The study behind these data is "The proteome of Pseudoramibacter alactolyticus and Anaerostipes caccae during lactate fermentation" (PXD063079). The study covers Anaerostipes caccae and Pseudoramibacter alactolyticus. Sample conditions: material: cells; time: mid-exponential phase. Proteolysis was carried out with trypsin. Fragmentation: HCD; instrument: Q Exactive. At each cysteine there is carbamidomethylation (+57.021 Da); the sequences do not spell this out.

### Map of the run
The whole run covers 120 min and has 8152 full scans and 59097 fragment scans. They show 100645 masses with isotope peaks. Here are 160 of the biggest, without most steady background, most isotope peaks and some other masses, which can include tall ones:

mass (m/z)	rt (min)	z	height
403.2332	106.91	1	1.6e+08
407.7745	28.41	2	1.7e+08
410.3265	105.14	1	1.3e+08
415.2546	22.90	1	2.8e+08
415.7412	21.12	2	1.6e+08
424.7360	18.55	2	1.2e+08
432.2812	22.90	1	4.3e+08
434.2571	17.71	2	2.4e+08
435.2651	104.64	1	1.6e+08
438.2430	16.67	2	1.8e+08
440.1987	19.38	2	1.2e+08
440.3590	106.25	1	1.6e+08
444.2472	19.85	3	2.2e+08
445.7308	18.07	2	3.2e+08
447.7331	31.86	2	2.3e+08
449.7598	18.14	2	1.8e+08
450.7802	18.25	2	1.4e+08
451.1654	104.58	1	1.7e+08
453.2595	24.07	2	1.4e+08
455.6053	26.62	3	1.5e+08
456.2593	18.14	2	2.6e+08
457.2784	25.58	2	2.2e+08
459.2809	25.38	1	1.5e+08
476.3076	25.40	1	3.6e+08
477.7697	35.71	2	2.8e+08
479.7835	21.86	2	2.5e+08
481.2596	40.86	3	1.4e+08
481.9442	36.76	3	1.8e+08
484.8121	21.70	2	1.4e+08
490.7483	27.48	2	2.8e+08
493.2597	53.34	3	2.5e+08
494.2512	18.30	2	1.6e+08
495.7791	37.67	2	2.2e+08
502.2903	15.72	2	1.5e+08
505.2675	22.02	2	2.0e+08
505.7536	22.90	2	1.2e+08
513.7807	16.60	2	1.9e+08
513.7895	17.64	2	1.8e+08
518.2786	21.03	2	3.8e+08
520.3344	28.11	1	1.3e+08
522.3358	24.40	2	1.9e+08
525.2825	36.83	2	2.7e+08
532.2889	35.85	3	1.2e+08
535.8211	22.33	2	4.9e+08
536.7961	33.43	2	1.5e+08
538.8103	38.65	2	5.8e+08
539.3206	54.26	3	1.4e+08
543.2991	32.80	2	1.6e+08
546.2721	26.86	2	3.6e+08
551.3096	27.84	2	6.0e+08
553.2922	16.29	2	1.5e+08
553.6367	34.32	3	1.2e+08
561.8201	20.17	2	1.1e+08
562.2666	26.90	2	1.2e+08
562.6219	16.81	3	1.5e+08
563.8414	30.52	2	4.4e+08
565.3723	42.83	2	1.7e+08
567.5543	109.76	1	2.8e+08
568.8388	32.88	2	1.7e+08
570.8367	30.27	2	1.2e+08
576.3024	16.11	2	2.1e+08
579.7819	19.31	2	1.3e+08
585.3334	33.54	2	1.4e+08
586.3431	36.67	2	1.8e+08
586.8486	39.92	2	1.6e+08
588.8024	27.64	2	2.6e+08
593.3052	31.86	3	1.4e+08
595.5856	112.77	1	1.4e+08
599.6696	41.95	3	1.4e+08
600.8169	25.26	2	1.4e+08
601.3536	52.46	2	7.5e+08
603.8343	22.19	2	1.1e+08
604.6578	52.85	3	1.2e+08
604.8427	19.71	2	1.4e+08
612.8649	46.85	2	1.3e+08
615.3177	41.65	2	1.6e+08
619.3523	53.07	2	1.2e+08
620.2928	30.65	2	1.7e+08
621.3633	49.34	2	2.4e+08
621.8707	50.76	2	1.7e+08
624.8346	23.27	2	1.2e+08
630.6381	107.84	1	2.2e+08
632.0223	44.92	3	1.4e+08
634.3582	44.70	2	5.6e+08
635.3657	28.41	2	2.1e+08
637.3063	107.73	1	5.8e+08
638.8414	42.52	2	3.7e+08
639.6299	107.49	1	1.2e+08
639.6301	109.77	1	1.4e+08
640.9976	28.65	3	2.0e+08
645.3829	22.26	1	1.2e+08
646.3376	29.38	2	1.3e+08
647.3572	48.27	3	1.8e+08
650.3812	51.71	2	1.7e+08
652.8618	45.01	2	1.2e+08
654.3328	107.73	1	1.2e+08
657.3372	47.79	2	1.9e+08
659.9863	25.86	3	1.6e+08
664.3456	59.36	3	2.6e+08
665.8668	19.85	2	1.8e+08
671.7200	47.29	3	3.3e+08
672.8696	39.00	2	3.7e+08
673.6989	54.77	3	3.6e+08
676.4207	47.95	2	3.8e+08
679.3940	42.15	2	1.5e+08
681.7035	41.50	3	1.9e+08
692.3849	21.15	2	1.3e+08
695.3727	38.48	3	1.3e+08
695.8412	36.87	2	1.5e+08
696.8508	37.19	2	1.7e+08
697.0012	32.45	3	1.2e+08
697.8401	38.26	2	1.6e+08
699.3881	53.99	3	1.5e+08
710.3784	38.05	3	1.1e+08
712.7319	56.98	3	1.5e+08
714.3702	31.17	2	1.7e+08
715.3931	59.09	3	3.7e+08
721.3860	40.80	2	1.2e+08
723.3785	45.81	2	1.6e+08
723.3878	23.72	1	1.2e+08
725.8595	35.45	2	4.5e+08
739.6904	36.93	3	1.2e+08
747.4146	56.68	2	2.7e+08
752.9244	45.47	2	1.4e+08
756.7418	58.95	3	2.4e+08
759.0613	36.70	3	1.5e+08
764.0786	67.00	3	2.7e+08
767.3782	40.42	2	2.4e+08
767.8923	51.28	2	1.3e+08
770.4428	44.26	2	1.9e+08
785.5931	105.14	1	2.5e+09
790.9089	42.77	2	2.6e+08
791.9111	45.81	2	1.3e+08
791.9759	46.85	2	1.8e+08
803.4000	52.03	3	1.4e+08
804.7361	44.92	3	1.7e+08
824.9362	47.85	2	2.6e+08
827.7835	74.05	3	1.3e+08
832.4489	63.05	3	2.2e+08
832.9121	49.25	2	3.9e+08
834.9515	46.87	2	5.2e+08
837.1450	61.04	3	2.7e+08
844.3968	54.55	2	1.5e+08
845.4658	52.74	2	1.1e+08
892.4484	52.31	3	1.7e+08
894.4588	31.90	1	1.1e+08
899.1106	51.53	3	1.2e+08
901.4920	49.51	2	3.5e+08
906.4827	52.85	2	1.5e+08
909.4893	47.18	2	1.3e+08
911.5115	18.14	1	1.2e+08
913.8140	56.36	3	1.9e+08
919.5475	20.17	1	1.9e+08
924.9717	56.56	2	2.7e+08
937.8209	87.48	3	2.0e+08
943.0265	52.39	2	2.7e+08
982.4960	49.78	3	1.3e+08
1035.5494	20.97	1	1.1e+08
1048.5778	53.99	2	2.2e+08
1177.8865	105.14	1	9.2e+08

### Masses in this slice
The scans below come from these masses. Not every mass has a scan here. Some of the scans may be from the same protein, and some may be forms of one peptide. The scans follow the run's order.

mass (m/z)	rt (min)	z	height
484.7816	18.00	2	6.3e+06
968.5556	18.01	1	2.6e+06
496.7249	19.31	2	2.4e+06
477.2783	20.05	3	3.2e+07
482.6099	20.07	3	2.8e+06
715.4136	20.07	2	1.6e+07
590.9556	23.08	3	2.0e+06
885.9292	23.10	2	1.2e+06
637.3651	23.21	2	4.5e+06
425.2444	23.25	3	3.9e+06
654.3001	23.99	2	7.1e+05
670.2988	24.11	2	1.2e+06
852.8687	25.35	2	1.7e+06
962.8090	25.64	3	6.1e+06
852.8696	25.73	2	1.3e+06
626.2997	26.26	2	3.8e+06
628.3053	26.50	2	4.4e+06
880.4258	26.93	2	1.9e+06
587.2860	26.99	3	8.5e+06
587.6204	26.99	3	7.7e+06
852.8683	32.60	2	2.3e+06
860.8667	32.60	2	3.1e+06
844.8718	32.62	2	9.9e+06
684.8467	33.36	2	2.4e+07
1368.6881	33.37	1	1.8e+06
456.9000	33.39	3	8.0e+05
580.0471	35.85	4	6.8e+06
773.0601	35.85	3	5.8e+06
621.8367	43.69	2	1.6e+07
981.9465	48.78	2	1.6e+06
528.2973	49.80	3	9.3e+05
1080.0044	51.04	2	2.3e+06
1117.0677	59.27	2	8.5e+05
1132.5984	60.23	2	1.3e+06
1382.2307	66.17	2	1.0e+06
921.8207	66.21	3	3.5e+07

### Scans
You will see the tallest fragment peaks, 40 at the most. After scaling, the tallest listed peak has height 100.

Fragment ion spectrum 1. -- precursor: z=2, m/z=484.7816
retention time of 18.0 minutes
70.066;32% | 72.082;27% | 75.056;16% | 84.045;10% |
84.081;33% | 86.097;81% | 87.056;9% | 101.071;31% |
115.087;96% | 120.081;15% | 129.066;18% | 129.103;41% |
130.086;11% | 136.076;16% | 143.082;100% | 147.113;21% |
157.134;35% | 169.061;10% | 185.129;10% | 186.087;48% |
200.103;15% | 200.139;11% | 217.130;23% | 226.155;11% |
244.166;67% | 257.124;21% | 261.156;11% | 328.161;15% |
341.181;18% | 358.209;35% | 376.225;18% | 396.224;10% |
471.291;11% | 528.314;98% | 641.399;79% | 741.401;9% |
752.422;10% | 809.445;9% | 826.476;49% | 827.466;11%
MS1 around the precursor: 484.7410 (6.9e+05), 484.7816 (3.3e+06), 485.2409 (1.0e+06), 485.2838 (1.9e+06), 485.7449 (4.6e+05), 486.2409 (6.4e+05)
Proposed peptide: AAGQLGINPK, probability 0.99
Source protein: HAD hydrolase, family IA, variant 3 (ANACAC_00560, B0MAI5, Anaerostipes caccae)
Ion assignments:
b2: 143.08
y5: 528.31
a2: 115.09
immonium L/I: 86.10
y6: 641.40
y2: 244.17
y8: 826.48
int. GQ: 186.09
y1-H2O: 129.10
y3: 358.21
immonium K-NH3: 84.08
immonium P: 70.07
immonium Q: 101.07
y1: 147.11
int. AGQ: 257.12
int. AG: 129.07
y3-NH3: 341.18
b3: 200.10
b4: 328.16
y2-H2O: 226.16
y1-NH3: 130.09
y4: 471.29
immonium Q-NH3: 84.05
immonium N: 87.06
y8-NH3: 809.45

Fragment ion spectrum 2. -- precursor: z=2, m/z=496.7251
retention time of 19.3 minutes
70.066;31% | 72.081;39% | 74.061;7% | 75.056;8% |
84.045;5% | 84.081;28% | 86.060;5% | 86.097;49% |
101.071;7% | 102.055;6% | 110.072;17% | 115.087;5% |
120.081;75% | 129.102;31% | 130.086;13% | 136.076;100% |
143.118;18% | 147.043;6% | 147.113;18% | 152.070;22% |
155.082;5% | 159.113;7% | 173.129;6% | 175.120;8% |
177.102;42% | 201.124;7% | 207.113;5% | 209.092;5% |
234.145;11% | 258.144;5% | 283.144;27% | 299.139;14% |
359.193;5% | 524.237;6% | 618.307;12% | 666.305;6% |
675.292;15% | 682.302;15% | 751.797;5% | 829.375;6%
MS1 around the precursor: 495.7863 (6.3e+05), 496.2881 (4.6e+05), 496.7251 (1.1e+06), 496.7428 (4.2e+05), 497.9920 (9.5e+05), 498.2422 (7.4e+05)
Proposed peptide: YFGTTM(+15.99)EK, probability 0.99
Source protein: HAD hydrolase, family IA, variant 3 (ANACAC_00560, B0MAI5, Anaerostipes caccae)
Ion assignments:
immonium Y: 136.08
immonium F: 120.08
y1-H2O: 129.10
immonium K-NH3: 84.08
a2: 283.14
y1: 147.11
y6: 682.30
y1-NH3: 130.09
y6-CH4SO: 618.31
immonium T: 74.06
immonium E: 102.06
y7: 829.38
y4: 524.24
immonium E-H2O: 84.05
y2-H2O: 258.14
y3-CH4SO: 359.19

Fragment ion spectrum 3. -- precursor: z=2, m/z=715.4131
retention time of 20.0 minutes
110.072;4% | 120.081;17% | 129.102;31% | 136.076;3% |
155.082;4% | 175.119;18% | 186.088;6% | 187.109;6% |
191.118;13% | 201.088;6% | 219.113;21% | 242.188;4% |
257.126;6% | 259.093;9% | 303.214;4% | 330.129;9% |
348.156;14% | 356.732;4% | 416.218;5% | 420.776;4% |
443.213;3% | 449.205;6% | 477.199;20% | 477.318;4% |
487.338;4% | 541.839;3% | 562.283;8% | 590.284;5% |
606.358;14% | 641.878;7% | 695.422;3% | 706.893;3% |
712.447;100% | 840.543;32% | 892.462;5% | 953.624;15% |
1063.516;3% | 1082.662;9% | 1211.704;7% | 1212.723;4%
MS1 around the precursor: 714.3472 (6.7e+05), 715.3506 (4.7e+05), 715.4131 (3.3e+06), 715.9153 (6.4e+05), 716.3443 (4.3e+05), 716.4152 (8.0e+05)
Proposed peptide: FAEELKPQALKR, probability 0.99
Source protein: Trigger factor (tig, B0MBM3, Anaerostipes caccae)
Ion assignments:
y6: 712.45
y7: 840.54
b2: 219.11
b4: 477.20
y1: 175.12
immonium F: 120.08
y8: 953.62
y10++: 606.36
b3: 348.16
a2: 191.12
y9: 1082.66
int. EE: 259.09
int. AEE: 330.13
y10: 1211.70
y11++: 641.88
int. AE: 201.09
a4: 449.21
b5: 590.28
y8++: 477.32
int. LK: 242.19
y2: 303.21
y7++: 420.78
y4: 487.34
y6-NH3: 695.42
int. AEEL: 443.21
precursor-NH3++: 706.89
y9++: 541.84

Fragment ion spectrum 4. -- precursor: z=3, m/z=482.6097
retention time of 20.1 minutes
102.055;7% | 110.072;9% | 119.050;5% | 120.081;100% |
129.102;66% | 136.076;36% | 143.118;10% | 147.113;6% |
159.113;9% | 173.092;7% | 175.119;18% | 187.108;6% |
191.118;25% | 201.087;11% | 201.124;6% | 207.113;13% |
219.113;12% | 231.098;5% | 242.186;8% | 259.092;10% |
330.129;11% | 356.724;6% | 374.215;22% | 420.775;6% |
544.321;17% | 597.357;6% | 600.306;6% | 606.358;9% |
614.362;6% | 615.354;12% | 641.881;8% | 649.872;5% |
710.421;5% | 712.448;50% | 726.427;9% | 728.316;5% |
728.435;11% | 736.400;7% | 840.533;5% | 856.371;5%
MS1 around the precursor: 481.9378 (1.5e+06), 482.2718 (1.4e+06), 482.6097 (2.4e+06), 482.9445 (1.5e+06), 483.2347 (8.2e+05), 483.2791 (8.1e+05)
Proposed peptide: unknown

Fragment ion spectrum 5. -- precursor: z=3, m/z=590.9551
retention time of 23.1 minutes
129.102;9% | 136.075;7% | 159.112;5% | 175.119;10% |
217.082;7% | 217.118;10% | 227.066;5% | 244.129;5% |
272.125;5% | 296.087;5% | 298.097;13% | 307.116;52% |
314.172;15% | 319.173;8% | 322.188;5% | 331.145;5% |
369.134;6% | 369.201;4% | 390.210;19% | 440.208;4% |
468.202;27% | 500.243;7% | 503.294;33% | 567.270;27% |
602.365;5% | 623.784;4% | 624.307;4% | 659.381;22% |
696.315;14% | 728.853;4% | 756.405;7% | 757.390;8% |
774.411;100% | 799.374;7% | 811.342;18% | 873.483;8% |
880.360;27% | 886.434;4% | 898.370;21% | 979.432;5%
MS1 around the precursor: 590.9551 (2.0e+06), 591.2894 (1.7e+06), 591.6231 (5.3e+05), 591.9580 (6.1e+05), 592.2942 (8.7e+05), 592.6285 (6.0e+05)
Proposed peptide: HCAVVEDSVN(+0.98)GVLAGSR, probability 0.90
Source protein: HAD hydrolase, family IA, variant 3 (ANACAC_00560, B0MAI5, Anaerostipes caccae)
Ion assignments:
y8: 774.41
y5: 503.29
b8-H2O: 880.36
b5: 567.27
b4: 468.20
y7: 659.38
b8: 898.37
y4: 390.21
b7: 811.34
b6: 696.32
b2: 298.10
y1: 175.12
y3: 319.17
y8-NH3: 757.39
y9: 873.48
y8-H2O: 756.41
b3: 369.13
b9-H2O: 979.43
int. VN(+0.98)G: 272.13
int. CAV: 331.15
y6: 602.37
a4: 440.21

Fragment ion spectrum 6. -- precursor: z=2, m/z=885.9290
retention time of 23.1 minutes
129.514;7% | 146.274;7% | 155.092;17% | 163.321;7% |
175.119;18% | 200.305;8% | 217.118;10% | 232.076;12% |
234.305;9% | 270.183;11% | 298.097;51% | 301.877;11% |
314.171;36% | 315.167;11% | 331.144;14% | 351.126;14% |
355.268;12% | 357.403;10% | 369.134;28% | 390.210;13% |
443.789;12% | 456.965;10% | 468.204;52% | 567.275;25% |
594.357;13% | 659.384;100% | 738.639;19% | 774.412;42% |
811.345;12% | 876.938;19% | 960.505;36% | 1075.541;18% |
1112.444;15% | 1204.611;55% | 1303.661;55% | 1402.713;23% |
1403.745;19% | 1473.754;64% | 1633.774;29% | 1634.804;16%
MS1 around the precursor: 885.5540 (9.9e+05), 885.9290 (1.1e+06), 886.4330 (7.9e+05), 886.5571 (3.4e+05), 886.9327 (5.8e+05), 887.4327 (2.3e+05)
Same neutral mass as scan 5, at another charge and at about the same time. Recurring here: that scan's b3, b4, b5, b7, y1, y4, y7 and y8.
Proposed peptide: HCAVVEDSVN(+0.98)GVLAGSR, probability 0.99
Source protein: HAD hydrolase, family IA, variant 3 (ANACAC_00560, B0MAI5, Anaerostipes caccae)
Ion assignments:
y7: 659.38
y15: 1473.75
y13: 1303.66
b4: 468.20
b2: 298.10
y8: 774.41
y10: 960.51
y16: 1633.77
b3: 369.13
b5: 567.28
y14: 1402.71
y1: 175.12
y11: 1075.54
int. CAV: 331.14
b3-H2O: 351.13
y4: 390.21
b7: 811.35
int. CA: 232.08
int. AVV: 270.18

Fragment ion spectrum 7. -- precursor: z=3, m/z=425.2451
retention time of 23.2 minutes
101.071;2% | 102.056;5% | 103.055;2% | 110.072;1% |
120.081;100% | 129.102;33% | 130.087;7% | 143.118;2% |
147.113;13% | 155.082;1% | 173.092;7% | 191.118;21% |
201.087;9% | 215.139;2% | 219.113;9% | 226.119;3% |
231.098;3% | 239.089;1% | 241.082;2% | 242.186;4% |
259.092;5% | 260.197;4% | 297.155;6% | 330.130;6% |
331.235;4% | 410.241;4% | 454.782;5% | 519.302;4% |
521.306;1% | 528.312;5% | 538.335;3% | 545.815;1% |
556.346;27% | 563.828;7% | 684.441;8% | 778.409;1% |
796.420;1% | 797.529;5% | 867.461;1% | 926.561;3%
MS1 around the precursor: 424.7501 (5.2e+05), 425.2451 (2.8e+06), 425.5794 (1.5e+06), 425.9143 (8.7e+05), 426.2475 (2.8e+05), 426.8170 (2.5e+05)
Compared with scan 3, this peptide measures about 156.10 Da lighter. Recurring here: that scan's b2. Moved by the same mass: scan 3's y2 to 147.11 (y1 here), y4 to 331.24 (y3 here), y6 to 556.35 (y5 here), y7 to 684.44 (y6 here), y8 to 797.53 (y7 here).
Proposed peptide: FAEELKPQALK, probability 0.99
Source protein: Trigger factor (tig, B0MBM3, Anaerostipes caccae)
Ion assignments:
immonium F: 120.08
y1-H2O: 129.10
y5: 556.35
a2: 191.12
y1: 147.11
int. AE: 201.09
b2: 219.11
y6: 684.44
y1-NH3: 130.09
y10++: 563.83
int. AE-CO: 173.09
int. PQA: 297.16
int. AEE: 330.13
y8-H2O++: 454.78
y7: 797.53
int. EE: 259.09
immonium E: 102.06
y9++: 528.31
y9-H2O++: 519.30
y2-H2O: 242.19
y2: 260.20
int. PQAL: 410.24
y3: 331.24
int. PQ: 226.12
int. EE-CO: 231.10
y8: 926.56
int. EE-H2O: 241.08
immonium Q: 101.07

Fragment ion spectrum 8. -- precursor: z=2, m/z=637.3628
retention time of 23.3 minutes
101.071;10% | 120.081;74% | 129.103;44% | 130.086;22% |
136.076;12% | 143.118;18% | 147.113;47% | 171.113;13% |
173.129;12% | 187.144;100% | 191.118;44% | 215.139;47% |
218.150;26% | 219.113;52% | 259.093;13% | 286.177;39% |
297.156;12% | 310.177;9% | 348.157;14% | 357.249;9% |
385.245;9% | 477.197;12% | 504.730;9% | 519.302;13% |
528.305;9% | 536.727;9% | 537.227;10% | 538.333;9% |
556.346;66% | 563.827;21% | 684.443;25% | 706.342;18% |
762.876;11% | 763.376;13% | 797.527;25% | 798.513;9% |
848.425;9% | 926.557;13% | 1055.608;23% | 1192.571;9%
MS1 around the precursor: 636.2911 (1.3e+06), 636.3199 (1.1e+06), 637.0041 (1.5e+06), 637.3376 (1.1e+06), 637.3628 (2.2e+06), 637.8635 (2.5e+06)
The same neutral mass as scan 7, in a different charge state and at about the same time. Shared peaks include scan 7's b2, y1, y5, y6, y7, y8, y9++ and y10++.
Proposed peptide: FAEELKPQALK, probability 0.99
Source protein: Trigger factor (tig, B0MBM3, Anaerostipes caccae)
Ion assignments:
immonium F: 120.08
y5: 556.35
b2: 219.11
y1: 147.11
a2: 191.12
y1-H2O: 129.10
y7: 797.53
y6: 684.44
y9: 1055.61
y1-NH3: 130.09
y10++: 563.83
b3: 348.16
y8: 926.56
y9-H2O++: 519.30
int. EE: 259.09
int. PQA: 297.16
b4: 477.20
immonium Q: 101.07
y9++: 528.31

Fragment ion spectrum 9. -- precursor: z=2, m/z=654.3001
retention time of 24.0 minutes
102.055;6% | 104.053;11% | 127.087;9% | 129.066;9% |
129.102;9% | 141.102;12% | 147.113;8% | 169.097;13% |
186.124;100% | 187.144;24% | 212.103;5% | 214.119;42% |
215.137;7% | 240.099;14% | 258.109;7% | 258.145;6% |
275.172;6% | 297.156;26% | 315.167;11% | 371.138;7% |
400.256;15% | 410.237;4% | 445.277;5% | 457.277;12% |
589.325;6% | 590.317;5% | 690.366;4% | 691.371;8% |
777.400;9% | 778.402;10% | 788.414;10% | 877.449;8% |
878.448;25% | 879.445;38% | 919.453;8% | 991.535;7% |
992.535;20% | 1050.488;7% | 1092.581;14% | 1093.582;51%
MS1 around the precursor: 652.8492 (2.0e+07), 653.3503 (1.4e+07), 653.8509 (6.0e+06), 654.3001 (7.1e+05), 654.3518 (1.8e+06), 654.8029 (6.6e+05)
Proposed peptide: EQMMDDIAVQK, probability 0.90
Source protein: Trigger factor (tig, B0MBM3, Anaerostipes caccae)
Ion assignments:
b2-H2O: 240.10
immonium M: 104.05
y7: 788.41
y1-H2O: 129.10
y8: 919.45
y1: 147.11
b2: 258.11
y9: 1050.49
b3-H2O: 371.14
y2: 275.17
a1: 102.06
y2-NH3: 258.15
y4: 445.28
Probable second peptide in the scan: NVTITSTMGPGVK, charge 2, m/z 652.85; its peaks: b2 214.12, b3 315.17, y4 400.26, y5 457.28, y9 877.45

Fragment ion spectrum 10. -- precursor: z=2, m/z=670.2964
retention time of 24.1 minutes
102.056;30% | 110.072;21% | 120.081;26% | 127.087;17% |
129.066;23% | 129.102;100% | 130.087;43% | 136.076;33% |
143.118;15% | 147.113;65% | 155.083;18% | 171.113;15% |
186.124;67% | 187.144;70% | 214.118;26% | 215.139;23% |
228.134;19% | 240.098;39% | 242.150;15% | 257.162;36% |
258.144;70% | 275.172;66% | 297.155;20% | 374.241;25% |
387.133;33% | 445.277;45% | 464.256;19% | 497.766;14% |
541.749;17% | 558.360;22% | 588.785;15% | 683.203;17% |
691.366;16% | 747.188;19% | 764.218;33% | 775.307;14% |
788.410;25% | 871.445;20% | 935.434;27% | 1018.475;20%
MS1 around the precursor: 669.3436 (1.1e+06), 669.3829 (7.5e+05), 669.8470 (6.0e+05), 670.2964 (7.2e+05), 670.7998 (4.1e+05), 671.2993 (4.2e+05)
Relative to scan 9, this peptide measures about 31.99 Da heavier. The peaks in common include scan 9's y1, y2, y4 and y7.
Proposed peptide: EQM(+15.99)M(+15.99)DDIAVQK, probability 0.99
Source protein: Trigger factor (tig, B0MBM3, Anaerostipes caccae)
Ion assignments:
y1-H2O: 129.10
y2-NH3: 258.14
y2: 275.17
y1: 147.11
y4: 445.28
y1-NH3: 130.09
b2-H2O: 240.10
y2-H2O: 257.16
b6-H2O: 764.22
b3-H2O: 387.13
a1: 102.06
y3: 374.24
y7: 788.41
y5: 558.36
int. VQ: 228.13
y9++: 541.75
int. AV-CO: 143.12
int. AV: 171.11

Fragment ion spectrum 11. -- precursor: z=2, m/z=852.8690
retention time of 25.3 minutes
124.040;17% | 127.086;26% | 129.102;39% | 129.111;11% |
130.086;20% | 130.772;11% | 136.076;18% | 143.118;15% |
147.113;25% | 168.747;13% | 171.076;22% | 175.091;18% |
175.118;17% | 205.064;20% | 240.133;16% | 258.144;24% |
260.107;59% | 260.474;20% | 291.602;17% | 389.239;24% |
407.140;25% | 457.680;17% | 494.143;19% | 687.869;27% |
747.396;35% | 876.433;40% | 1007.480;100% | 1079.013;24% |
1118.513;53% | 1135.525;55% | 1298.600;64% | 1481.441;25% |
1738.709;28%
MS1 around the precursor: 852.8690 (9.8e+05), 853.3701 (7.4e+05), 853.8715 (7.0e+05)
Proposed peptide: MAGM(+15.99)YQMETEQLEK, probability 0.98
Source protein: Trigger factor (tig, B0MBM3, Anaerostipes caccae)
Ion assignments:
y8: 1007.48
y10: 1298.60
b3: 260.11
y9: 1135.53
y9-NH3: 1118.51
y7: 876.43
y1-H2O: 129.10
y6: 747.40
b4: 407.14
y1: 147.11
y2-H2O: 258.14
y3: 389.24
y1-NH3: 130.09
int. GM(+15.99): 205.06
immonium Y: 136.08
a2: 175.09

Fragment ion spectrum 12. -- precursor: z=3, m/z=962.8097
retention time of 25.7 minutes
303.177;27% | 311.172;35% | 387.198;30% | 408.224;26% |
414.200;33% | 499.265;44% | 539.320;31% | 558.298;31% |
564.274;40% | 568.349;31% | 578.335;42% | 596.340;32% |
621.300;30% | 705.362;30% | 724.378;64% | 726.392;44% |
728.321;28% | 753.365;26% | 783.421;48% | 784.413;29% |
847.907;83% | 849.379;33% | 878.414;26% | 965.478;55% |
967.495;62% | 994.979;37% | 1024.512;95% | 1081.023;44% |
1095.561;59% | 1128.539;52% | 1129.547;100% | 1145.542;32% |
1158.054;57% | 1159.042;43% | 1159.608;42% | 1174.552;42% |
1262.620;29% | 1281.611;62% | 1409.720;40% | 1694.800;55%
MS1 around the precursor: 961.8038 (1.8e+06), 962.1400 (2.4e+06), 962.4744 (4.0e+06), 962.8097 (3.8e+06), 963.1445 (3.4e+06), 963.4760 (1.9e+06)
Proposed peptide: unidentified

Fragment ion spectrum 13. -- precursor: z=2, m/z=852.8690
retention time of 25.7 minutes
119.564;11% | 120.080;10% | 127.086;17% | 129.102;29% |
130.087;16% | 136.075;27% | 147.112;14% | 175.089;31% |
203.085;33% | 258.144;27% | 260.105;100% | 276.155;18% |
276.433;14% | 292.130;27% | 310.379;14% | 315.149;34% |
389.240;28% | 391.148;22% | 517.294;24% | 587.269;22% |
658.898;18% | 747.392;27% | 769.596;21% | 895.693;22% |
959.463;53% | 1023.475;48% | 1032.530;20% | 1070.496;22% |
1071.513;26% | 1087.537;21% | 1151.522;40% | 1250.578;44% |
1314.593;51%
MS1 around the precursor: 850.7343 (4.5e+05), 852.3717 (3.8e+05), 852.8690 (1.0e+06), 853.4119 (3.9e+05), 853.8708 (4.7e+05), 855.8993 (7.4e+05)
Same precursor as scan 11 and at about the same time. A modification may sit on another residue here, which would move the fragments between the two sites. The peaks in common include scan 11's b3, y1, y3 and y6.
Proposed peptide: MAGMYQM(+15.99)ETEQLEK, probability 0.99
Source protein: Trigger factor (tig, B0MBM3, Anaerostipes caccae)
Ion assignments:
b3: 260.11
y8-CH4SO: 959.46
y10: 1314.59
y8: 1023.48
y9: 1151.52
b2: 203.09
a2: 175.09
y1-H2O: 129.10
y3: 389.24
y6: 747.39
immonium Y: 136.08
y2-H2O: 258.14
int. YQ: 292.13
y4: 517.29
b4: 391.15
y2: 276.16
y1-NH3: 130.09
y1: 147.11

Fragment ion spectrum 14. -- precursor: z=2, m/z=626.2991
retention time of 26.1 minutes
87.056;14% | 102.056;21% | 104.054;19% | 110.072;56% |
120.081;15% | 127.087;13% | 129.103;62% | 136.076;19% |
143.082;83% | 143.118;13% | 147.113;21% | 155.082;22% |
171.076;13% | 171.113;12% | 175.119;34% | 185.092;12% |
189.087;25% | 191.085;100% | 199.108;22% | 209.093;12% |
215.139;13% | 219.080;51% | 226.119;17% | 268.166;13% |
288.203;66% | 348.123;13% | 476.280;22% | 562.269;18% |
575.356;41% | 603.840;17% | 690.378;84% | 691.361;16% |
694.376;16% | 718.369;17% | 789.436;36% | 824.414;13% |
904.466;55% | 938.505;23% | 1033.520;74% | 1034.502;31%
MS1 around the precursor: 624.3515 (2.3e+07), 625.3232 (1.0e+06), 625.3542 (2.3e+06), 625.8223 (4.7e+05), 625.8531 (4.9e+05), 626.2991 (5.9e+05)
Proposed peptide: SMEDVDVSTLR, probability 0.99
Source protein: HAD hydrolase, family IA, variant 3 (ANACAC_00560, B0MAI5, Anaerostipes caccae)
Ion assignments:
a2: 191.09
y6: 690.38
y9: 1033.52
y2: 288.20
y8: 904.47
b2: 219.08
y5: 575.36
y7: 789.44
y1: 175.12
int. ST: 189.09
y4: 476.28
immonium E: 102.06
immonium M: 104.05
b3: 348.12
int. ST-H2O: 171.08
int. TL: 215.14

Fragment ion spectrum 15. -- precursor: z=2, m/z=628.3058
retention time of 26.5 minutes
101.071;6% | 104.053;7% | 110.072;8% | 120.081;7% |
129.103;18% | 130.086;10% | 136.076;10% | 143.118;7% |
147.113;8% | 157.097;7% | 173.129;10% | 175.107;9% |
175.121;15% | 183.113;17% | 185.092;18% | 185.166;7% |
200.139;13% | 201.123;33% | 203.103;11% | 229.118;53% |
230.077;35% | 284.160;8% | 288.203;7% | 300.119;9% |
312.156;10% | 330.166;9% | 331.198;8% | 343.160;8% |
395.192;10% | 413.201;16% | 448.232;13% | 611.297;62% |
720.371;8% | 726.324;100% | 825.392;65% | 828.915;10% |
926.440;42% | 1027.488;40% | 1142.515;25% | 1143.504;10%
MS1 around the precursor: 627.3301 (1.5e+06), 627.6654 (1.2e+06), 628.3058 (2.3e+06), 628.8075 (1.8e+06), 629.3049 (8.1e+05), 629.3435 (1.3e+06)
Proposed peptide: LDTTVDYCIR, probability 0.99
Source protein: HAD hydrolase, family IA, variant 3 (ANACAC_00560, B0MAI5, Anaerostipes caccae)
Ion assignments:
y5: 726.32
y6: 825.39
y4: 611.30
b2: 229.12
y7: 926.44
y8: 1027.49
a2: 201.12
y9: 1142.52
int. TT-H2O: 185.09
y6++: 413.20
y1: 175.12
y3: 448.23
int. TT: 203.10
immonium Y: 136.08
b3-H2O: 312.16
b3: 330.17
int. TT-CO: 175.11
y2: 288.20

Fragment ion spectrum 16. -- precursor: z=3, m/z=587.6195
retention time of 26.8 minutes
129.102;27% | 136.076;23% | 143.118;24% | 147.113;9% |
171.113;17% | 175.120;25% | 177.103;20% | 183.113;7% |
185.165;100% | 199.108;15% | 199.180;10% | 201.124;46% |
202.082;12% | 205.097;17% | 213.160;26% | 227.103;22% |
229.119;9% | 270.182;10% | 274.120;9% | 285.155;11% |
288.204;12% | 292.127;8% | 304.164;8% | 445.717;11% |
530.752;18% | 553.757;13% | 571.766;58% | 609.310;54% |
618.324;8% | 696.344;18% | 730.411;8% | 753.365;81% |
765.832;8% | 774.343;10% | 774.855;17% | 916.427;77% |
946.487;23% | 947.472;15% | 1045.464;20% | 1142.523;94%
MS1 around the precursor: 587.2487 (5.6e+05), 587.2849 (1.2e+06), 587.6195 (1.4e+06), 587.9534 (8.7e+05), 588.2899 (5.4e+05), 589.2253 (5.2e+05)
Proposed peptide: VLGFSNPEYGSPAHER picked at isotope +1, probability 0.99
Source protein: HAD hydrolase, family IA, variant 3 (ANACAC_00560, B0MAI5, Anaerostipes caccae)
Ion assignments:
a2: 185.17
y10: 1142.52
y7: 753.37
y8: 916.43
y10++: 571.77
y5: 609.31
b2: 213.16
y1: 175.12
int. LG-CO: 143.12
immonium Y: 136.08
int. PE: 227.10
int. GF-CO: 177.10
y9: 1045.46
y6: 696.34
int. LG: 171.11
int. GF: 205.10
int. PE-CO: 199.11
int. SN: 202.08
y14++: 774.34
b3: 270.18
int. GFS-H2O: 274.12
y2: 304.16
b6: 618.32
y14-NH3++: 765.83
int. GFS: 292.13

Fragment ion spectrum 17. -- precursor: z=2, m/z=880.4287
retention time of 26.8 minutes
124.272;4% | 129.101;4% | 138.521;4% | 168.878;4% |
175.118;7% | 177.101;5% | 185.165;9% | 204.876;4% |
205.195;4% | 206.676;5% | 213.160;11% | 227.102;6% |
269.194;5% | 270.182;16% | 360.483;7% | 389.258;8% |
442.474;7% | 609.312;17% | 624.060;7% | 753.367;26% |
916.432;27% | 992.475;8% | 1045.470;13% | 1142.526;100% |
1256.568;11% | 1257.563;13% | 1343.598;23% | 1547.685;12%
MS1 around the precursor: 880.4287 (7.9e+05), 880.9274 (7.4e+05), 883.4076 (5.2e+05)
Proposed peptide: VLGFSNPEYGSPAHER, probability 0.99
Source protein: HAD hydrolase, family IA, variant 3 (ANACAC_00560, B0MAI5, Anaerostipes caccae)
Ion assignments:
y10: 1142.53
y8: 916.43
y7: 753.37
y12: 1343.60
y5: 609.31
b3: 270.18
y11 isotope: 1257.56
y9: 1045.47
y14: 1547.69
y11: 1256.57
b2: 213.16
a2: 185.17
y1: 175.12
int. PE: 227.10

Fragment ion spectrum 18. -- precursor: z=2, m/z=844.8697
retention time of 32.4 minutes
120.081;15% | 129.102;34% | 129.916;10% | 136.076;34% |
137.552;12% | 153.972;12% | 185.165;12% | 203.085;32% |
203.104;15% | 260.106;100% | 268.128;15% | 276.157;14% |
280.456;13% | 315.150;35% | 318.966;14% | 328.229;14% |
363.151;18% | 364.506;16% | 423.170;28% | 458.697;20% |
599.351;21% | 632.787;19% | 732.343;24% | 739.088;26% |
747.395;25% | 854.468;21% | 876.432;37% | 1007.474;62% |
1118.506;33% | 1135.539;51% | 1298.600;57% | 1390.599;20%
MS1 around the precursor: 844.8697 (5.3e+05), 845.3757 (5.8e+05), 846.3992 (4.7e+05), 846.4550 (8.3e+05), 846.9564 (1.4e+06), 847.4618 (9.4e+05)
Relative to scan 11, this peptide measures about 16.00 Da lighter. Recurring here: that scan's b3, y6, y7, y8, y9 and y10.
Proposed peptide: MAGMYQMETEQLEK, probability 0.99
Source protein: Trigger factor (tig, B0MBM3, Anaerostipes caccae)
Ion assignments:
b3: 260.11
y8: 1007.47
y10: 1298.60
y9: 1135.54
y7: 876.43
immonium Y: 136.08
y1-H2O: 129.10
y9-NH3: 1118.51
b2: 203.09
int. MYQ: 423.17
y6: 747.40
y2: 276.16

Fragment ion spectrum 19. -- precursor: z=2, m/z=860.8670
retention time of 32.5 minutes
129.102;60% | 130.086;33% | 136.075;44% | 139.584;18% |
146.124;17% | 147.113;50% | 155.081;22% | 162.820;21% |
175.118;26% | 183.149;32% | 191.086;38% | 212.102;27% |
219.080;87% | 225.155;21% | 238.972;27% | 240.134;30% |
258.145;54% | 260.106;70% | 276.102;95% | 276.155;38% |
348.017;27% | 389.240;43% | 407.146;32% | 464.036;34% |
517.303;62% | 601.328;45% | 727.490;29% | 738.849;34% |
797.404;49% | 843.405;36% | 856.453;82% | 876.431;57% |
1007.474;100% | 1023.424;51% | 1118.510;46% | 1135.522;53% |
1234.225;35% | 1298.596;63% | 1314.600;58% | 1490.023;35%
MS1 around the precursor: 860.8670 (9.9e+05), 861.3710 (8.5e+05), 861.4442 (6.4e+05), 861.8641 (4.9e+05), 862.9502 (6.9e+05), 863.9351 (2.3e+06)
Compared with scan 11, this peptide measures about 16.00 Da heavier. The peaks in common include that scan's y1, y3, y7, y8, y9 and y10. Shifted by that mass: that scan's b3 to 276.10.
Proposed peptide: M(+15.99)AGM(+15.99)YQMETEQLEK, probability 0.99
Source protein: Trigger factor (tig, B0MBM3, Anaerostipes caccae)
Ion assignments:
y8: 1007.47
b3: 276.10
b2: 219.08
int. QM: 260.11
y10: 1298.60
y4: 517.30
y1-H2O: 129.10
y7: 876.43
y2-H2O: 258.15
y9: 1135.52
y1: 147.11
y9-NH3: 1118.51
immonium Y: 136.08
y3: 389.24
y2: 276.16
a2: 191.09
y1-NH3: 130.09
b3-CH4SO: 212.10
b2-CH4SO: 155.08

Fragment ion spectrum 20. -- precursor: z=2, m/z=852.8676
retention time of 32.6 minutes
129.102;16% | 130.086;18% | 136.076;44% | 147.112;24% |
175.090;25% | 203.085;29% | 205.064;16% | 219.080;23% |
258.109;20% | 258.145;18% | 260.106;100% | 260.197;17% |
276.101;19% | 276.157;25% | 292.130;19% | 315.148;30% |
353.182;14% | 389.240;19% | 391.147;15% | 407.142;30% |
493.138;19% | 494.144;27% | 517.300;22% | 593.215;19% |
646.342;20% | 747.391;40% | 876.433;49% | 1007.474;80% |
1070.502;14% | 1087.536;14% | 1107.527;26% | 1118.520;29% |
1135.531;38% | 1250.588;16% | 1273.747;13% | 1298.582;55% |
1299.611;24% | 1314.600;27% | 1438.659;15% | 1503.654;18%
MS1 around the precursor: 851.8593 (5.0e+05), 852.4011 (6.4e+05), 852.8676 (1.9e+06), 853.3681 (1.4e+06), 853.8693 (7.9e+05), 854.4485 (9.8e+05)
The same precursor as scan 11, but 7 min later. Recurring here: that scan's b3, b4, y1, y3, y6, y7, y8 and y9.
Proposed peptide: MAGM(+15.99)YQMETEQLEK, probability 0.50; else M(+15.99)AGMYQMETEQLEK, probability 0.45
Too few site-determining ions to place the modification firmly.
Source protein: Trigger factor (tig, B0MBM3, Anaerostipes caccae)
Ion assignments for the first candidate:
b3: 260.11
y8: 1007.47
y7: 876.43
immonium Y: 136.08
y6: 747.39
y9: 1135.53
b4: 407.14
b2: 203.09
a2: 175.09
y2: 276.16
y1: 147.11
y4: 517.30
y5: 646.34
int. EQ: 258.11
int. AGM(+15.99): 276.10
int. YQ: 292.13
y3: 389.24
y1-NH3: 130.09
y2-H2O: 258.15
int. GM(+15.99): 205.06
y1-H2O: 129.10
y12-CH4SO: 1438.66

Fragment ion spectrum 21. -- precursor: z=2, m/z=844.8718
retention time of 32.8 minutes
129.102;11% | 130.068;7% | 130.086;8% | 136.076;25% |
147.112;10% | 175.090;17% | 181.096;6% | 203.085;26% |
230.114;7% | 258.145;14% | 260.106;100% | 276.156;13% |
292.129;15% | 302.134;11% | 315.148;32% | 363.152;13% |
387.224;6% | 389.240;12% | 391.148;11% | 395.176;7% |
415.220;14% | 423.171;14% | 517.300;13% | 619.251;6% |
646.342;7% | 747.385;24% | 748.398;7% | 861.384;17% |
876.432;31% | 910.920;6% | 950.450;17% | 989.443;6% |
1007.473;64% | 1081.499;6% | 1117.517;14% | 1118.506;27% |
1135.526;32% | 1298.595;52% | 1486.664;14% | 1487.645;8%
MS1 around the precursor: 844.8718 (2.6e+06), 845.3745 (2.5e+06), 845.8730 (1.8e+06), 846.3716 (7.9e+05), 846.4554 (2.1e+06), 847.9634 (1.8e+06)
The same precursor as scan 18 and at about the same time. Shared peaks include that scan's b2, b3, y2, y6, y7, y8, y9 and y10.
Proposed peptide: MAGMYQMETEQLEK, probability 0.99
Source protein: Trigger factor (tig, B0MBM3, Anaerostipes caccae)
Ion assignments:
b3: 260.11
y8: 1007.47
y10: 1298.60
y9: 1135.53
y7: 876.43
y9-NH3: 1118.51
b2: 203.09
immonium Y: 136.08
y6: 747.39
a2: 175.09
int. YQ: 292.13
y2-H2O: 258.15
y12: 1486.66
int. MYQ: 423.17
y9-H2O: 1117.52
y2: 276.16
a4: 363.15
y4: 517.30
y3: 389.24
y1-H2O: 129.10
b4: 391.15
y1: 147.11
y1-NH3: 130.09
y5: 646.34

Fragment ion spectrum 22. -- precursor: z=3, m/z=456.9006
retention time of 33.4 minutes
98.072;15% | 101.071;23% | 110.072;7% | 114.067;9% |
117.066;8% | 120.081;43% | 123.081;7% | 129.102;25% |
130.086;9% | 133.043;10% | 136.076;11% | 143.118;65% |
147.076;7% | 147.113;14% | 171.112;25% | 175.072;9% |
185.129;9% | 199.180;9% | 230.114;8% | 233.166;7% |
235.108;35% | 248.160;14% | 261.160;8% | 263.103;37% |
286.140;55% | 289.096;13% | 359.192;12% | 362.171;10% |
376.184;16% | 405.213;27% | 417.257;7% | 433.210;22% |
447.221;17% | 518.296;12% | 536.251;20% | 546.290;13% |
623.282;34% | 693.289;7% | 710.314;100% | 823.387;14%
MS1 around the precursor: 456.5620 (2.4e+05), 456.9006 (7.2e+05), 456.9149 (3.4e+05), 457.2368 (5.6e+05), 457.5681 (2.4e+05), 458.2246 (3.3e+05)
Proposed peptide: AVDFLISSCQTK, probability 0.99
Source protein: Trigger factor (tig, B0MBM3, Anaerostipes caccae)
Ion assignments:
y6: 710.31
a2: 143.12
b3: 286.14
immonium F: 120.08
int. DF: 263.10
int. DF-CO: 235.11
y5: 623.28
a4: 405.21
b2: 171.11
y1-H2O: 129.10
immonium Q: 101.07
b4: 433.21
y4: 536.25
int. DFL: 376.18
y2: 248.16
y1: 147.11
int. CQ: 289.10
b5: 546.29
a5: 518.30
y3-NH3: 359.19
immonium C(cam): 133.04
int. VDF: 362.17
y1-NH3: 130.09
int. SS: 175.07
int. QT: 230.11
int. FL: 261.16
int. FL-CO: 233.17
y6-NH3: 693.29
int. SS-CO: 147.08

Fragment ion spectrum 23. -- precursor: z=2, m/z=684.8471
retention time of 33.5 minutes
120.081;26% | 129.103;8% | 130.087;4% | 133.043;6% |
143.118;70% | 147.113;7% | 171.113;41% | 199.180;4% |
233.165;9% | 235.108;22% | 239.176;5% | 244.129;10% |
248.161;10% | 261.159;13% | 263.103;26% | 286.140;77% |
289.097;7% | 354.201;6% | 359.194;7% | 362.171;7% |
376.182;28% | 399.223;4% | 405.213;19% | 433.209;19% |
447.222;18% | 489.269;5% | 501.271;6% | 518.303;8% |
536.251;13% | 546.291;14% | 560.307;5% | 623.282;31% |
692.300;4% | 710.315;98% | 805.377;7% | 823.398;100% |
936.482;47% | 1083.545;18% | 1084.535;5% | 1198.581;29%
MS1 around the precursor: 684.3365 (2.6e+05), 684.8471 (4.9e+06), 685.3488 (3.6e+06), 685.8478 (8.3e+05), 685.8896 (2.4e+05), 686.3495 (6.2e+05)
Same neutral mass as scan 22, in a different charge state and at about the same time. Shared peaks include scan 22's b3, b4, b5, y1, y2, y4, y5 and y6.
Proposed peptide: AVDFLISSCQTK, probability 0.99
Source protein: Trigger factor (tig, B0MBM3, Anaerostipes caccae)
Ion assignments:
y7: 823.40
y6: 710.32
b3: 286.14
a2: 143.12
y8: 936.48
b2: 171.11
y5: 623.28
y10: 1198.58
immonium F: 120.08
int. DF: 263.10
int. DF-CO: 235.11
b4: 433.21
a4: 405.21
y9: 1083.55
b5: 546.29
y4: 536.25
int. FL: 261.16
y2: 248.16
int. FL-CO: 233.17
y1-H2O: 129.10
int. VDF: 362.17
y1: 147.11
y3-NH3: 359.19
int. CQ: 289.10
immonium C(cam): 133.04
int. DFLI: 489.27
y1-NH3: 130.09
y6-H2O: 692.30

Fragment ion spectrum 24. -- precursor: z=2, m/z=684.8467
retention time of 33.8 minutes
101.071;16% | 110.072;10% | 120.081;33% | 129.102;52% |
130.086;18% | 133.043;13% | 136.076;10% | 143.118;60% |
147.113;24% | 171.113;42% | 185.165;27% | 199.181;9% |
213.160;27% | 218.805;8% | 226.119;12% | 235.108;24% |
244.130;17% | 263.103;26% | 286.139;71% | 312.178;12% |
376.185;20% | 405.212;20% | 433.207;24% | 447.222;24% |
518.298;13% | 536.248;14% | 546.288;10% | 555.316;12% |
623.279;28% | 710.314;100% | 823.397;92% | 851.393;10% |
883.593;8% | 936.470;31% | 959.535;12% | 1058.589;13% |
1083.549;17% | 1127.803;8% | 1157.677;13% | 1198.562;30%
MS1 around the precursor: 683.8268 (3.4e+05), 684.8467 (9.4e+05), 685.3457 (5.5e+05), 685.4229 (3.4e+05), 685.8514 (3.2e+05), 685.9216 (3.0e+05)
The same precursor as scan 23 and at about the same time. Shared peaks include scan 23's y1, y4, y5, y6, y7, y8, y9 and y10.
Proposed peptide: AVDFLISSCQTK, probability 0.99
Source protein: Trigger factor (tig, B0MBM3, Anaerostipes caccae)
Ion assignments:
y6: 710.31
y7: 823.40
b3: 286.14
a2: 143.12
y1-H2O: 129.10
b2: 171.11
immonium F: 120.08
y8: 936.47
y10: 1198.56
y5: 623.28
int. DF: 263.10
y1: 147.11
int. DF-CO: 235.11
b4: 433.21
a4: 405.21
int. DFL: 376.19
y1-NH3: 130.09
y9: 1083.55
immonium Q: 101.07
y4: 536.25
a5: 518.30
immonium C(cam): 133.04
b5: 546.29

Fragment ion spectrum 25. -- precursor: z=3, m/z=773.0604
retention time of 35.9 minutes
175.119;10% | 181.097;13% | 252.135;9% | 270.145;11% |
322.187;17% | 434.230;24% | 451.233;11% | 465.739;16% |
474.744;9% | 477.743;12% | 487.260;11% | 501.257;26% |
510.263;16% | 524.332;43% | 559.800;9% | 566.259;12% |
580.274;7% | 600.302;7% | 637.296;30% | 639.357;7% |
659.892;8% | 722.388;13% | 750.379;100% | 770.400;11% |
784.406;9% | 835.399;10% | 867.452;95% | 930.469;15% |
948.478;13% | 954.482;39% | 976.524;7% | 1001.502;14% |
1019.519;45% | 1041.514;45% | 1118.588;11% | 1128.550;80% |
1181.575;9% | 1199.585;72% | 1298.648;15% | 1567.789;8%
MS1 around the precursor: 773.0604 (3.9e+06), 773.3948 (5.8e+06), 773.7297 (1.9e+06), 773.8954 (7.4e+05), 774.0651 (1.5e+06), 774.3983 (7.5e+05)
Proposed peptide: ALHEEGIPTAVASSSPMDHIVR, probability 0.99
Source protein: HAD hydrolase, family IA, variant 3 (ANACAC_00560, B0MAI5, Anaerostipes caccae)
Ion assignments:
b7: 750.38
y7: 867.45
y10: 1128.55
y11: 1199.59
b10: 1019.52
y9: 1041.51
y4: 524.33
y8: 954.48
b6: 637.30
b10-H2O++: 501.26
y7++: 434.23
b3: 322.19
b10++: 510.26
b9-H2O++: 465.74
y12: 1298.65
b9-H2O: 930.47
b10-H2O: 1001.50
b9: 948.48
a7: 722.39
y8++: 477.74
y6: 770.40
int. PTA: 270.15
b11: 1118.59
b4: 451.23
y1: 175.12
b11++: 559.80
b9++: 474.74
int. PTA-H2O: 252.14
y15++: 784.41
y11-H2O: 1181.58
y15: 1567.79
b5: 580.27
y11++: 600.30
y5: 639.36

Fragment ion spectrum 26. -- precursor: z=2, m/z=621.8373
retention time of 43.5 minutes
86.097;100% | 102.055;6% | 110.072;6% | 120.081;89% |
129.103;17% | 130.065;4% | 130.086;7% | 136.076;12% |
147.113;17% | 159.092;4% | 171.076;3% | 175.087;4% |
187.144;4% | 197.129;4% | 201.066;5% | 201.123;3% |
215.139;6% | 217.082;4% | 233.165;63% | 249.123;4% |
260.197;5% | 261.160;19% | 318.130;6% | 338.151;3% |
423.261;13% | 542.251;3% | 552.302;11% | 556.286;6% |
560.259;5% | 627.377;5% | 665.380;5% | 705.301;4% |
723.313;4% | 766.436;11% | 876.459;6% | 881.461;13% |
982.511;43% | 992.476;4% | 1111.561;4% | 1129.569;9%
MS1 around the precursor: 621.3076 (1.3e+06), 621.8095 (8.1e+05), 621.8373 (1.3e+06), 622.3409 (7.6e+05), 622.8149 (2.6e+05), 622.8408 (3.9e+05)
Proposed peptide: LFTDTIEYLK, probability 0.99
Source protein: HAD hydrolase, family IA, variant 3 (ANACAC_00560, B0MAI5, Anaerostipes caccae)
Ion assignments:
immonium L/I: 86.10
immonium F: 120.08
a2: 233.17
y8: 982.51
b2: 261.16
y1-H2O: 129.10
y1: 147.11
y7: 881.46
y3: 423.26
immonium Y: 136.08
y6: 766.44
y4: 552.30
y9: 1129.57
y1-NH3: 130.09
int. TDT: 318.13
int. TI: 215.14
y9-H2O++: 556.29
immonium E: 102.06
y5: 665.38
y2: 260.20
int. TD: 217.08
int. TI-H2O: 197.13
y9-H2O: 1111.56
int. TI-CO: 187.14
int. FT: 249.12

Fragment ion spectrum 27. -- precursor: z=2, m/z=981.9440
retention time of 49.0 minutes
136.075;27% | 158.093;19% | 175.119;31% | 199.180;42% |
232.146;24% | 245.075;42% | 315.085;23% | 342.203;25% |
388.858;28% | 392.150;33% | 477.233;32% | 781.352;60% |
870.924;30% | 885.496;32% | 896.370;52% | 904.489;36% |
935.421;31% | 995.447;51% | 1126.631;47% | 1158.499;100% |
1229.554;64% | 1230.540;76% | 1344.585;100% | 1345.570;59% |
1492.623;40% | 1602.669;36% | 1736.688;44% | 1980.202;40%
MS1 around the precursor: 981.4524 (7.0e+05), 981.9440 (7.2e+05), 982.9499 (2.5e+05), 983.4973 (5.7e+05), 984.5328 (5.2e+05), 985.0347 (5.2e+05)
Proposed peptide: LLDEFDAYVDEEYNAR picked at isotope +1, probability 0.99
Source protein: HAD hydrolase, family IA, variant 3 (ANACAC_00560, B0MAI5, Anaerostipes caccae)
Ion assignments:
y11: 1344.59
y9: 1158.50
y10: 1229.55
y6: 781.35
y7: 896.37
y8: 995.45
a2: 199.18
b13: 1602.67
y1: 175.12
immonium Y: 136.08
b3: 342.20
y1-NH3: 158.09

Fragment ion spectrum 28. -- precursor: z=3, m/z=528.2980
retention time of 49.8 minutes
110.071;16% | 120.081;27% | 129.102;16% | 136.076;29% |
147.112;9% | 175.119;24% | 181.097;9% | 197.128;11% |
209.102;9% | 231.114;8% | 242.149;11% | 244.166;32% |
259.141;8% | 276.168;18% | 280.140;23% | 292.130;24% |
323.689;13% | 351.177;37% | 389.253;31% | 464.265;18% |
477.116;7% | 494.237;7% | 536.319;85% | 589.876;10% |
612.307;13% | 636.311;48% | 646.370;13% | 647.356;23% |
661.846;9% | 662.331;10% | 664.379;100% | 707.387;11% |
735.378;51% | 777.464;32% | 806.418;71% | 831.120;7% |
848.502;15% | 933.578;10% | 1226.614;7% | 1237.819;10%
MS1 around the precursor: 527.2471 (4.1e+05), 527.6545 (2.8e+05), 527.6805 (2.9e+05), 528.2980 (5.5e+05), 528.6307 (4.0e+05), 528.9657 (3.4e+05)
Proposed peptide: AAHAIGDVALQFLTR, probability 0.99
Source protein: Sugar-binding domain protein (ANACAC_03031, B0MHR9, Anaerostipes caccae)
Ion assignments:
y5: 664.38
y4: 536.32
b9: 806.42
b8: 735.38
b7: 636.31
b4: 351.18
y6: 777.46
y3: 389.25
immonium F: 120.08
y1: 175.12
b3: 280.14
y5-NH3: 647.36
y2: 276.17
b5: 464.27
immonium H: 110.07
y7: 848.50
y5-H2O: 646.37
y5-H2O++: 323.69
a8: 707.39
int. LQ: 242.15
int. AH: 209.10
y2-NH3: 259.14

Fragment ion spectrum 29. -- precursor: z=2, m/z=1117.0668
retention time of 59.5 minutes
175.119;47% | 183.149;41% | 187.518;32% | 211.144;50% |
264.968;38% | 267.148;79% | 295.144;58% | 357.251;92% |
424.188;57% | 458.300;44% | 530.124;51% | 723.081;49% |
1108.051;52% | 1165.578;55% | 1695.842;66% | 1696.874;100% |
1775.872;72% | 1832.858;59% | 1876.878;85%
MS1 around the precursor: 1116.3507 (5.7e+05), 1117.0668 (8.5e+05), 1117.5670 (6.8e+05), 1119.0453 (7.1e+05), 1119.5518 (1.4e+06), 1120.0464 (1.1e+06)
Proposed peptide: FFEIYEEVVREEGFTPIK picked at isotope +1, probability 0.90
Source protein: HAD hydrolase, family IA, variant 3 (ANACAC_00560, B0MAI5, Anaerostipes caccae)
Ion assignments:
y3: 357.25
a2: 267.15
b2: 295.14
b3: 424.19
precursor-NH3++: 1108.05
y4: 458.30

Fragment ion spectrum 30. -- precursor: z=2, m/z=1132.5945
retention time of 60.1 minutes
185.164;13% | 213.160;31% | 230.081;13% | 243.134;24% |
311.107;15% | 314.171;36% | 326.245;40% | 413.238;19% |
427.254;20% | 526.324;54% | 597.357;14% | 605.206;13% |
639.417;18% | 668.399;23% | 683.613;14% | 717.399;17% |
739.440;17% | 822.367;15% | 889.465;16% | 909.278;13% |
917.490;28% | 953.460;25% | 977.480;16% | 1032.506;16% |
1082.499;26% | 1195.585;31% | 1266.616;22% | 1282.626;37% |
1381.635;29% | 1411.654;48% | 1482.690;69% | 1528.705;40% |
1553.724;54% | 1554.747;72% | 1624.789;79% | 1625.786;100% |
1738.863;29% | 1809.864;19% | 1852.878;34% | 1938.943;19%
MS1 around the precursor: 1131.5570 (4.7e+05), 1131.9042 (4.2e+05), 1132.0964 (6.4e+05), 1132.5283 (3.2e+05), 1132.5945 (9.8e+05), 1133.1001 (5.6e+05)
Proposed peptide: LVLEAIAAAESIEASEEDFKK picked at isotope +1, probability 0.99
Source protein: Trigger factor (tig, B0MBM3, Anaerostipes caccae)
Ion assignments:
y15 isotope: 1625.79
y15: 1624.79
y13: 1482.69
b5: 526.32
y14: 1553.72
y12: 1411.65
b3: 326.25
y11: 1282.63
int. LEA: 314.17
b2: 213.16
y10: 1195.59
y9: 1082.50
y8: 953.46
int. LE: 243.13
int. LEAI: 427.25
int. VLEA: 413.24
b6: 639.42
a2: 185.16

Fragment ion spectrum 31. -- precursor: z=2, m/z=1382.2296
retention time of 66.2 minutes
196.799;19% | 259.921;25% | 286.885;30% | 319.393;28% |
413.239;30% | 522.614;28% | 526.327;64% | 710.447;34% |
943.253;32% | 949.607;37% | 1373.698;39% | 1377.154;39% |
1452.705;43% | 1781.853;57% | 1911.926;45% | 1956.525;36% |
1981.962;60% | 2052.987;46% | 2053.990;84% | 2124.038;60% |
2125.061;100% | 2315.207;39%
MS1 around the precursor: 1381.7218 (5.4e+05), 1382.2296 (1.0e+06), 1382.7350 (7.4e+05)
Proposed peptide: LVLEAIAAAESIEASEEDFKKELEK picked at isotope +1, probability 0.90
Source protein: Trigger factor (tig, B0MBM3, Anaerostipes caccae)
Ion assignments:
y18 isotope: 2053.99
b5: 526.33
y17: 1981.96
y19: 2124.04
y15: 1781.85
y18: 2052.99
y12: 1452.71
b7: 710.45
int. VLEA: 413.24

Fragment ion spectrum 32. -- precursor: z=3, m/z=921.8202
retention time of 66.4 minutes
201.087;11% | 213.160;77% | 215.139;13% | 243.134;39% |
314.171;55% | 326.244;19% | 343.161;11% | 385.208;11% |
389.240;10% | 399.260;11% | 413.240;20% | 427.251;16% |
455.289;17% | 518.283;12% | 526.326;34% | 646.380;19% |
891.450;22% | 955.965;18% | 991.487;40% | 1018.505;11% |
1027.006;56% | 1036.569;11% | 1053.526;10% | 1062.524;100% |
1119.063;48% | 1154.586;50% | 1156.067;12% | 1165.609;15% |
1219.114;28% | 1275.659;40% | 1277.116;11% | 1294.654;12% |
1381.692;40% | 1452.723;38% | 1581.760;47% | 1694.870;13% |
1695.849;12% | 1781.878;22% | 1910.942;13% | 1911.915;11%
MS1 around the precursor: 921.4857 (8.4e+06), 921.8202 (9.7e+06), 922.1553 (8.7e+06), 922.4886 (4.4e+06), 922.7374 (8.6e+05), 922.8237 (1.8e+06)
Proposed peptide: LVLEAIAAAESIEASEEDFKKELEK picked at isotope +1, probability 0.99
Source protein: Trigger factor (tig, B0MBM3, Anaerostipes caccae)
Ion assignments:
y19++: 1062.52
b2: 213.16
y18++: 1027.01
int. LEA: 314.17
y21++: 1154.59
y20++: 1119.06
y13: 1581.76
y11: 1381.69
y23++: 1275.66
y17++: 991.49
int. LE: 243.13
y12: 1452.72
b5: 526.33
y22++: 1219.11
y15: 1781.88
y15++: 891.45
int. VLEA: 413.24
b3: 326.24
y5: 646.38
y16++: 955.97
b4: 455.29
y9: 1165.61
y14: 1694.87
int. LE-CO: 215.14
y16: 1910.94
y10: 1294.65
y4: 518.28
y8: 1036.57
int. EAIA: 385.21
int. AAAE: 343.16
int. EA: 201.09
y18-NH3++: 1018.51
y3: 389.24
y19-H2O++: 1053.53

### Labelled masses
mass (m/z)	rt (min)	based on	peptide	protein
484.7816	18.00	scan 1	AAGQLGINPK	HAD hydrolase, family IA, variant 3 (B0MAI5)
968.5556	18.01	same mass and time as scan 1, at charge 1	AAGQLGINPK	HAD hydrolase, family IA, variant 3 (B0MAI5)
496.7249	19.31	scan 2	YFGTTM(+15.99)EK	HAD hydrolase, family IA, variant 3 (B0MAI5)
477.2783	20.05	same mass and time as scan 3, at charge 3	FAEELKPQALKR	tig
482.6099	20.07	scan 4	not assigned	-
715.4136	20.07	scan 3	FAEELKPQALKR	tig
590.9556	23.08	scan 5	HCAVVEDSVN(+0.98)GVLAGSR	HAD hydrolase, family IA, variant 3 (B0MAI5)
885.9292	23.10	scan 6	HCAVVEDSVN(+0.98)GVLAGSR	HAD hydrolase, family IA, variant 3 (B0MAI5)
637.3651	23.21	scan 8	FAEELKPQALK	tig
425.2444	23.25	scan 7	FAEELKPQALK	tig
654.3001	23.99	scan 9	EQMMDDIAVQK	tig
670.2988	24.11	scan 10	EQM(+15.99)M(+15.99)DDIAVQK	tig
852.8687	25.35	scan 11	MAGM(+15.99)YQMETEQLEK	tig
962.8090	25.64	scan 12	not assigned	-
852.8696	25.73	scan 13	MAGMYQM(+15.99)ETEQLEK	tig
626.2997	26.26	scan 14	SMEDVDVSTLR	HAD hydrolase, family IA, variant 3 (B0MAI5)
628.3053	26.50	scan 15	LDTTVDYCIR	HAD hydrolase, family IA, variant 3 (B0MAI5)
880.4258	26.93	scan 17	VLGFSNPEYGSPAHER	HAD hydrolase, family IA, variant 3 (B0MAI5)
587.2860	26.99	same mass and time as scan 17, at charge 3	VLGFSNPEYGSPAHER	HAD hydrolase, family IA, variant 3 (B0MAI5)
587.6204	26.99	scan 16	VLGFSNPEYGSPAHER picked at isotope +1	HAD hydrolase, family IA, variant 3 (B0MAI5)
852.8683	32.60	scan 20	MAGM(+15.99)YQMETEQLEK (site uncertain)	tig
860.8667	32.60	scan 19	M(+15.99)AGM(+15.99)YQMETEQLEK	tig
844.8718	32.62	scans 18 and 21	MAGMYQMETEQLEK	tig
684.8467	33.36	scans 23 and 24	AVDFLISSCQTK	tig
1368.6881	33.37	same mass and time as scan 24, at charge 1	AVDFLISSCQTK	tig
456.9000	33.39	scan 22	AVDFLISSCQTK	tig
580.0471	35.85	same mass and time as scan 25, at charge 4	ALHEEGIPTAVASSSPMDHIVR	HAD hydrolase, family IA, variant 3 (B0MAI5)
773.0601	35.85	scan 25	ALHEEGIPTAVASSSPMDHIVR	HAD hydrolase, family IA, variant 3 (B0MAI5)
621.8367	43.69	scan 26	LFTDTIEYLK	HAD hydrolase, family IA, variant 3 (B0MAI5)
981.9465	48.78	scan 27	LLDEFDAYVDEEYNAR picked at isotope +1	HAD hydrolase, family IA, variant 3 (B0MAI5)
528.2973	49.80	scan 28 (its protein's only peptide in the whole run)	AAHAIGDVALQFLTR	Sugar-binding domain protein (B0MHR9) (rests on one peptide)
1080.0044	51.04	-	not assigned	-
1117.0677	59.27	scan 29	FFEIYEEVVREEGFTPIK picked at isotope +1	HAD hydrolase, family IA, variant 3 (B0MAI5)
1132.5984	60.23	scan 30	LVLEAIAAAESIEASEEDFKK picked at isotope +1	tig
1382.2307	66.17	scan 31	LVLEAIAAAESIEASEEDFKKELEK picked at isotope +1	tig
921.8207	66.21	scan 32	LVLEAIAAAESIEASEEDFKKELEK picked at isotope +1	tig

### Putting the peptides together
- Scans 1, 2, 5, 6, 14, 15, 16, 17, 25, 26, 27 and 29: 10 peptides of HAD hydrolase, family IA, variant 3 (ANACAC_00560, B0MAI5, Anaerostipes caccae). These scans cover residues 27-70, 72-89, 97-118, 151-177, 182-197 and 204-214 of its 218 residues.
- Scans 3, 7, 8, 9, 10, 11, 13, 18, 19, 20, 21, 22, 23, 24, 30, 31 and 32: 7 peptides of Trigger factor (tig, B0MBM3, Anaerostipes caccae). These scans cover residues 344-355, 360-398 and 406-428 of its 428 residues.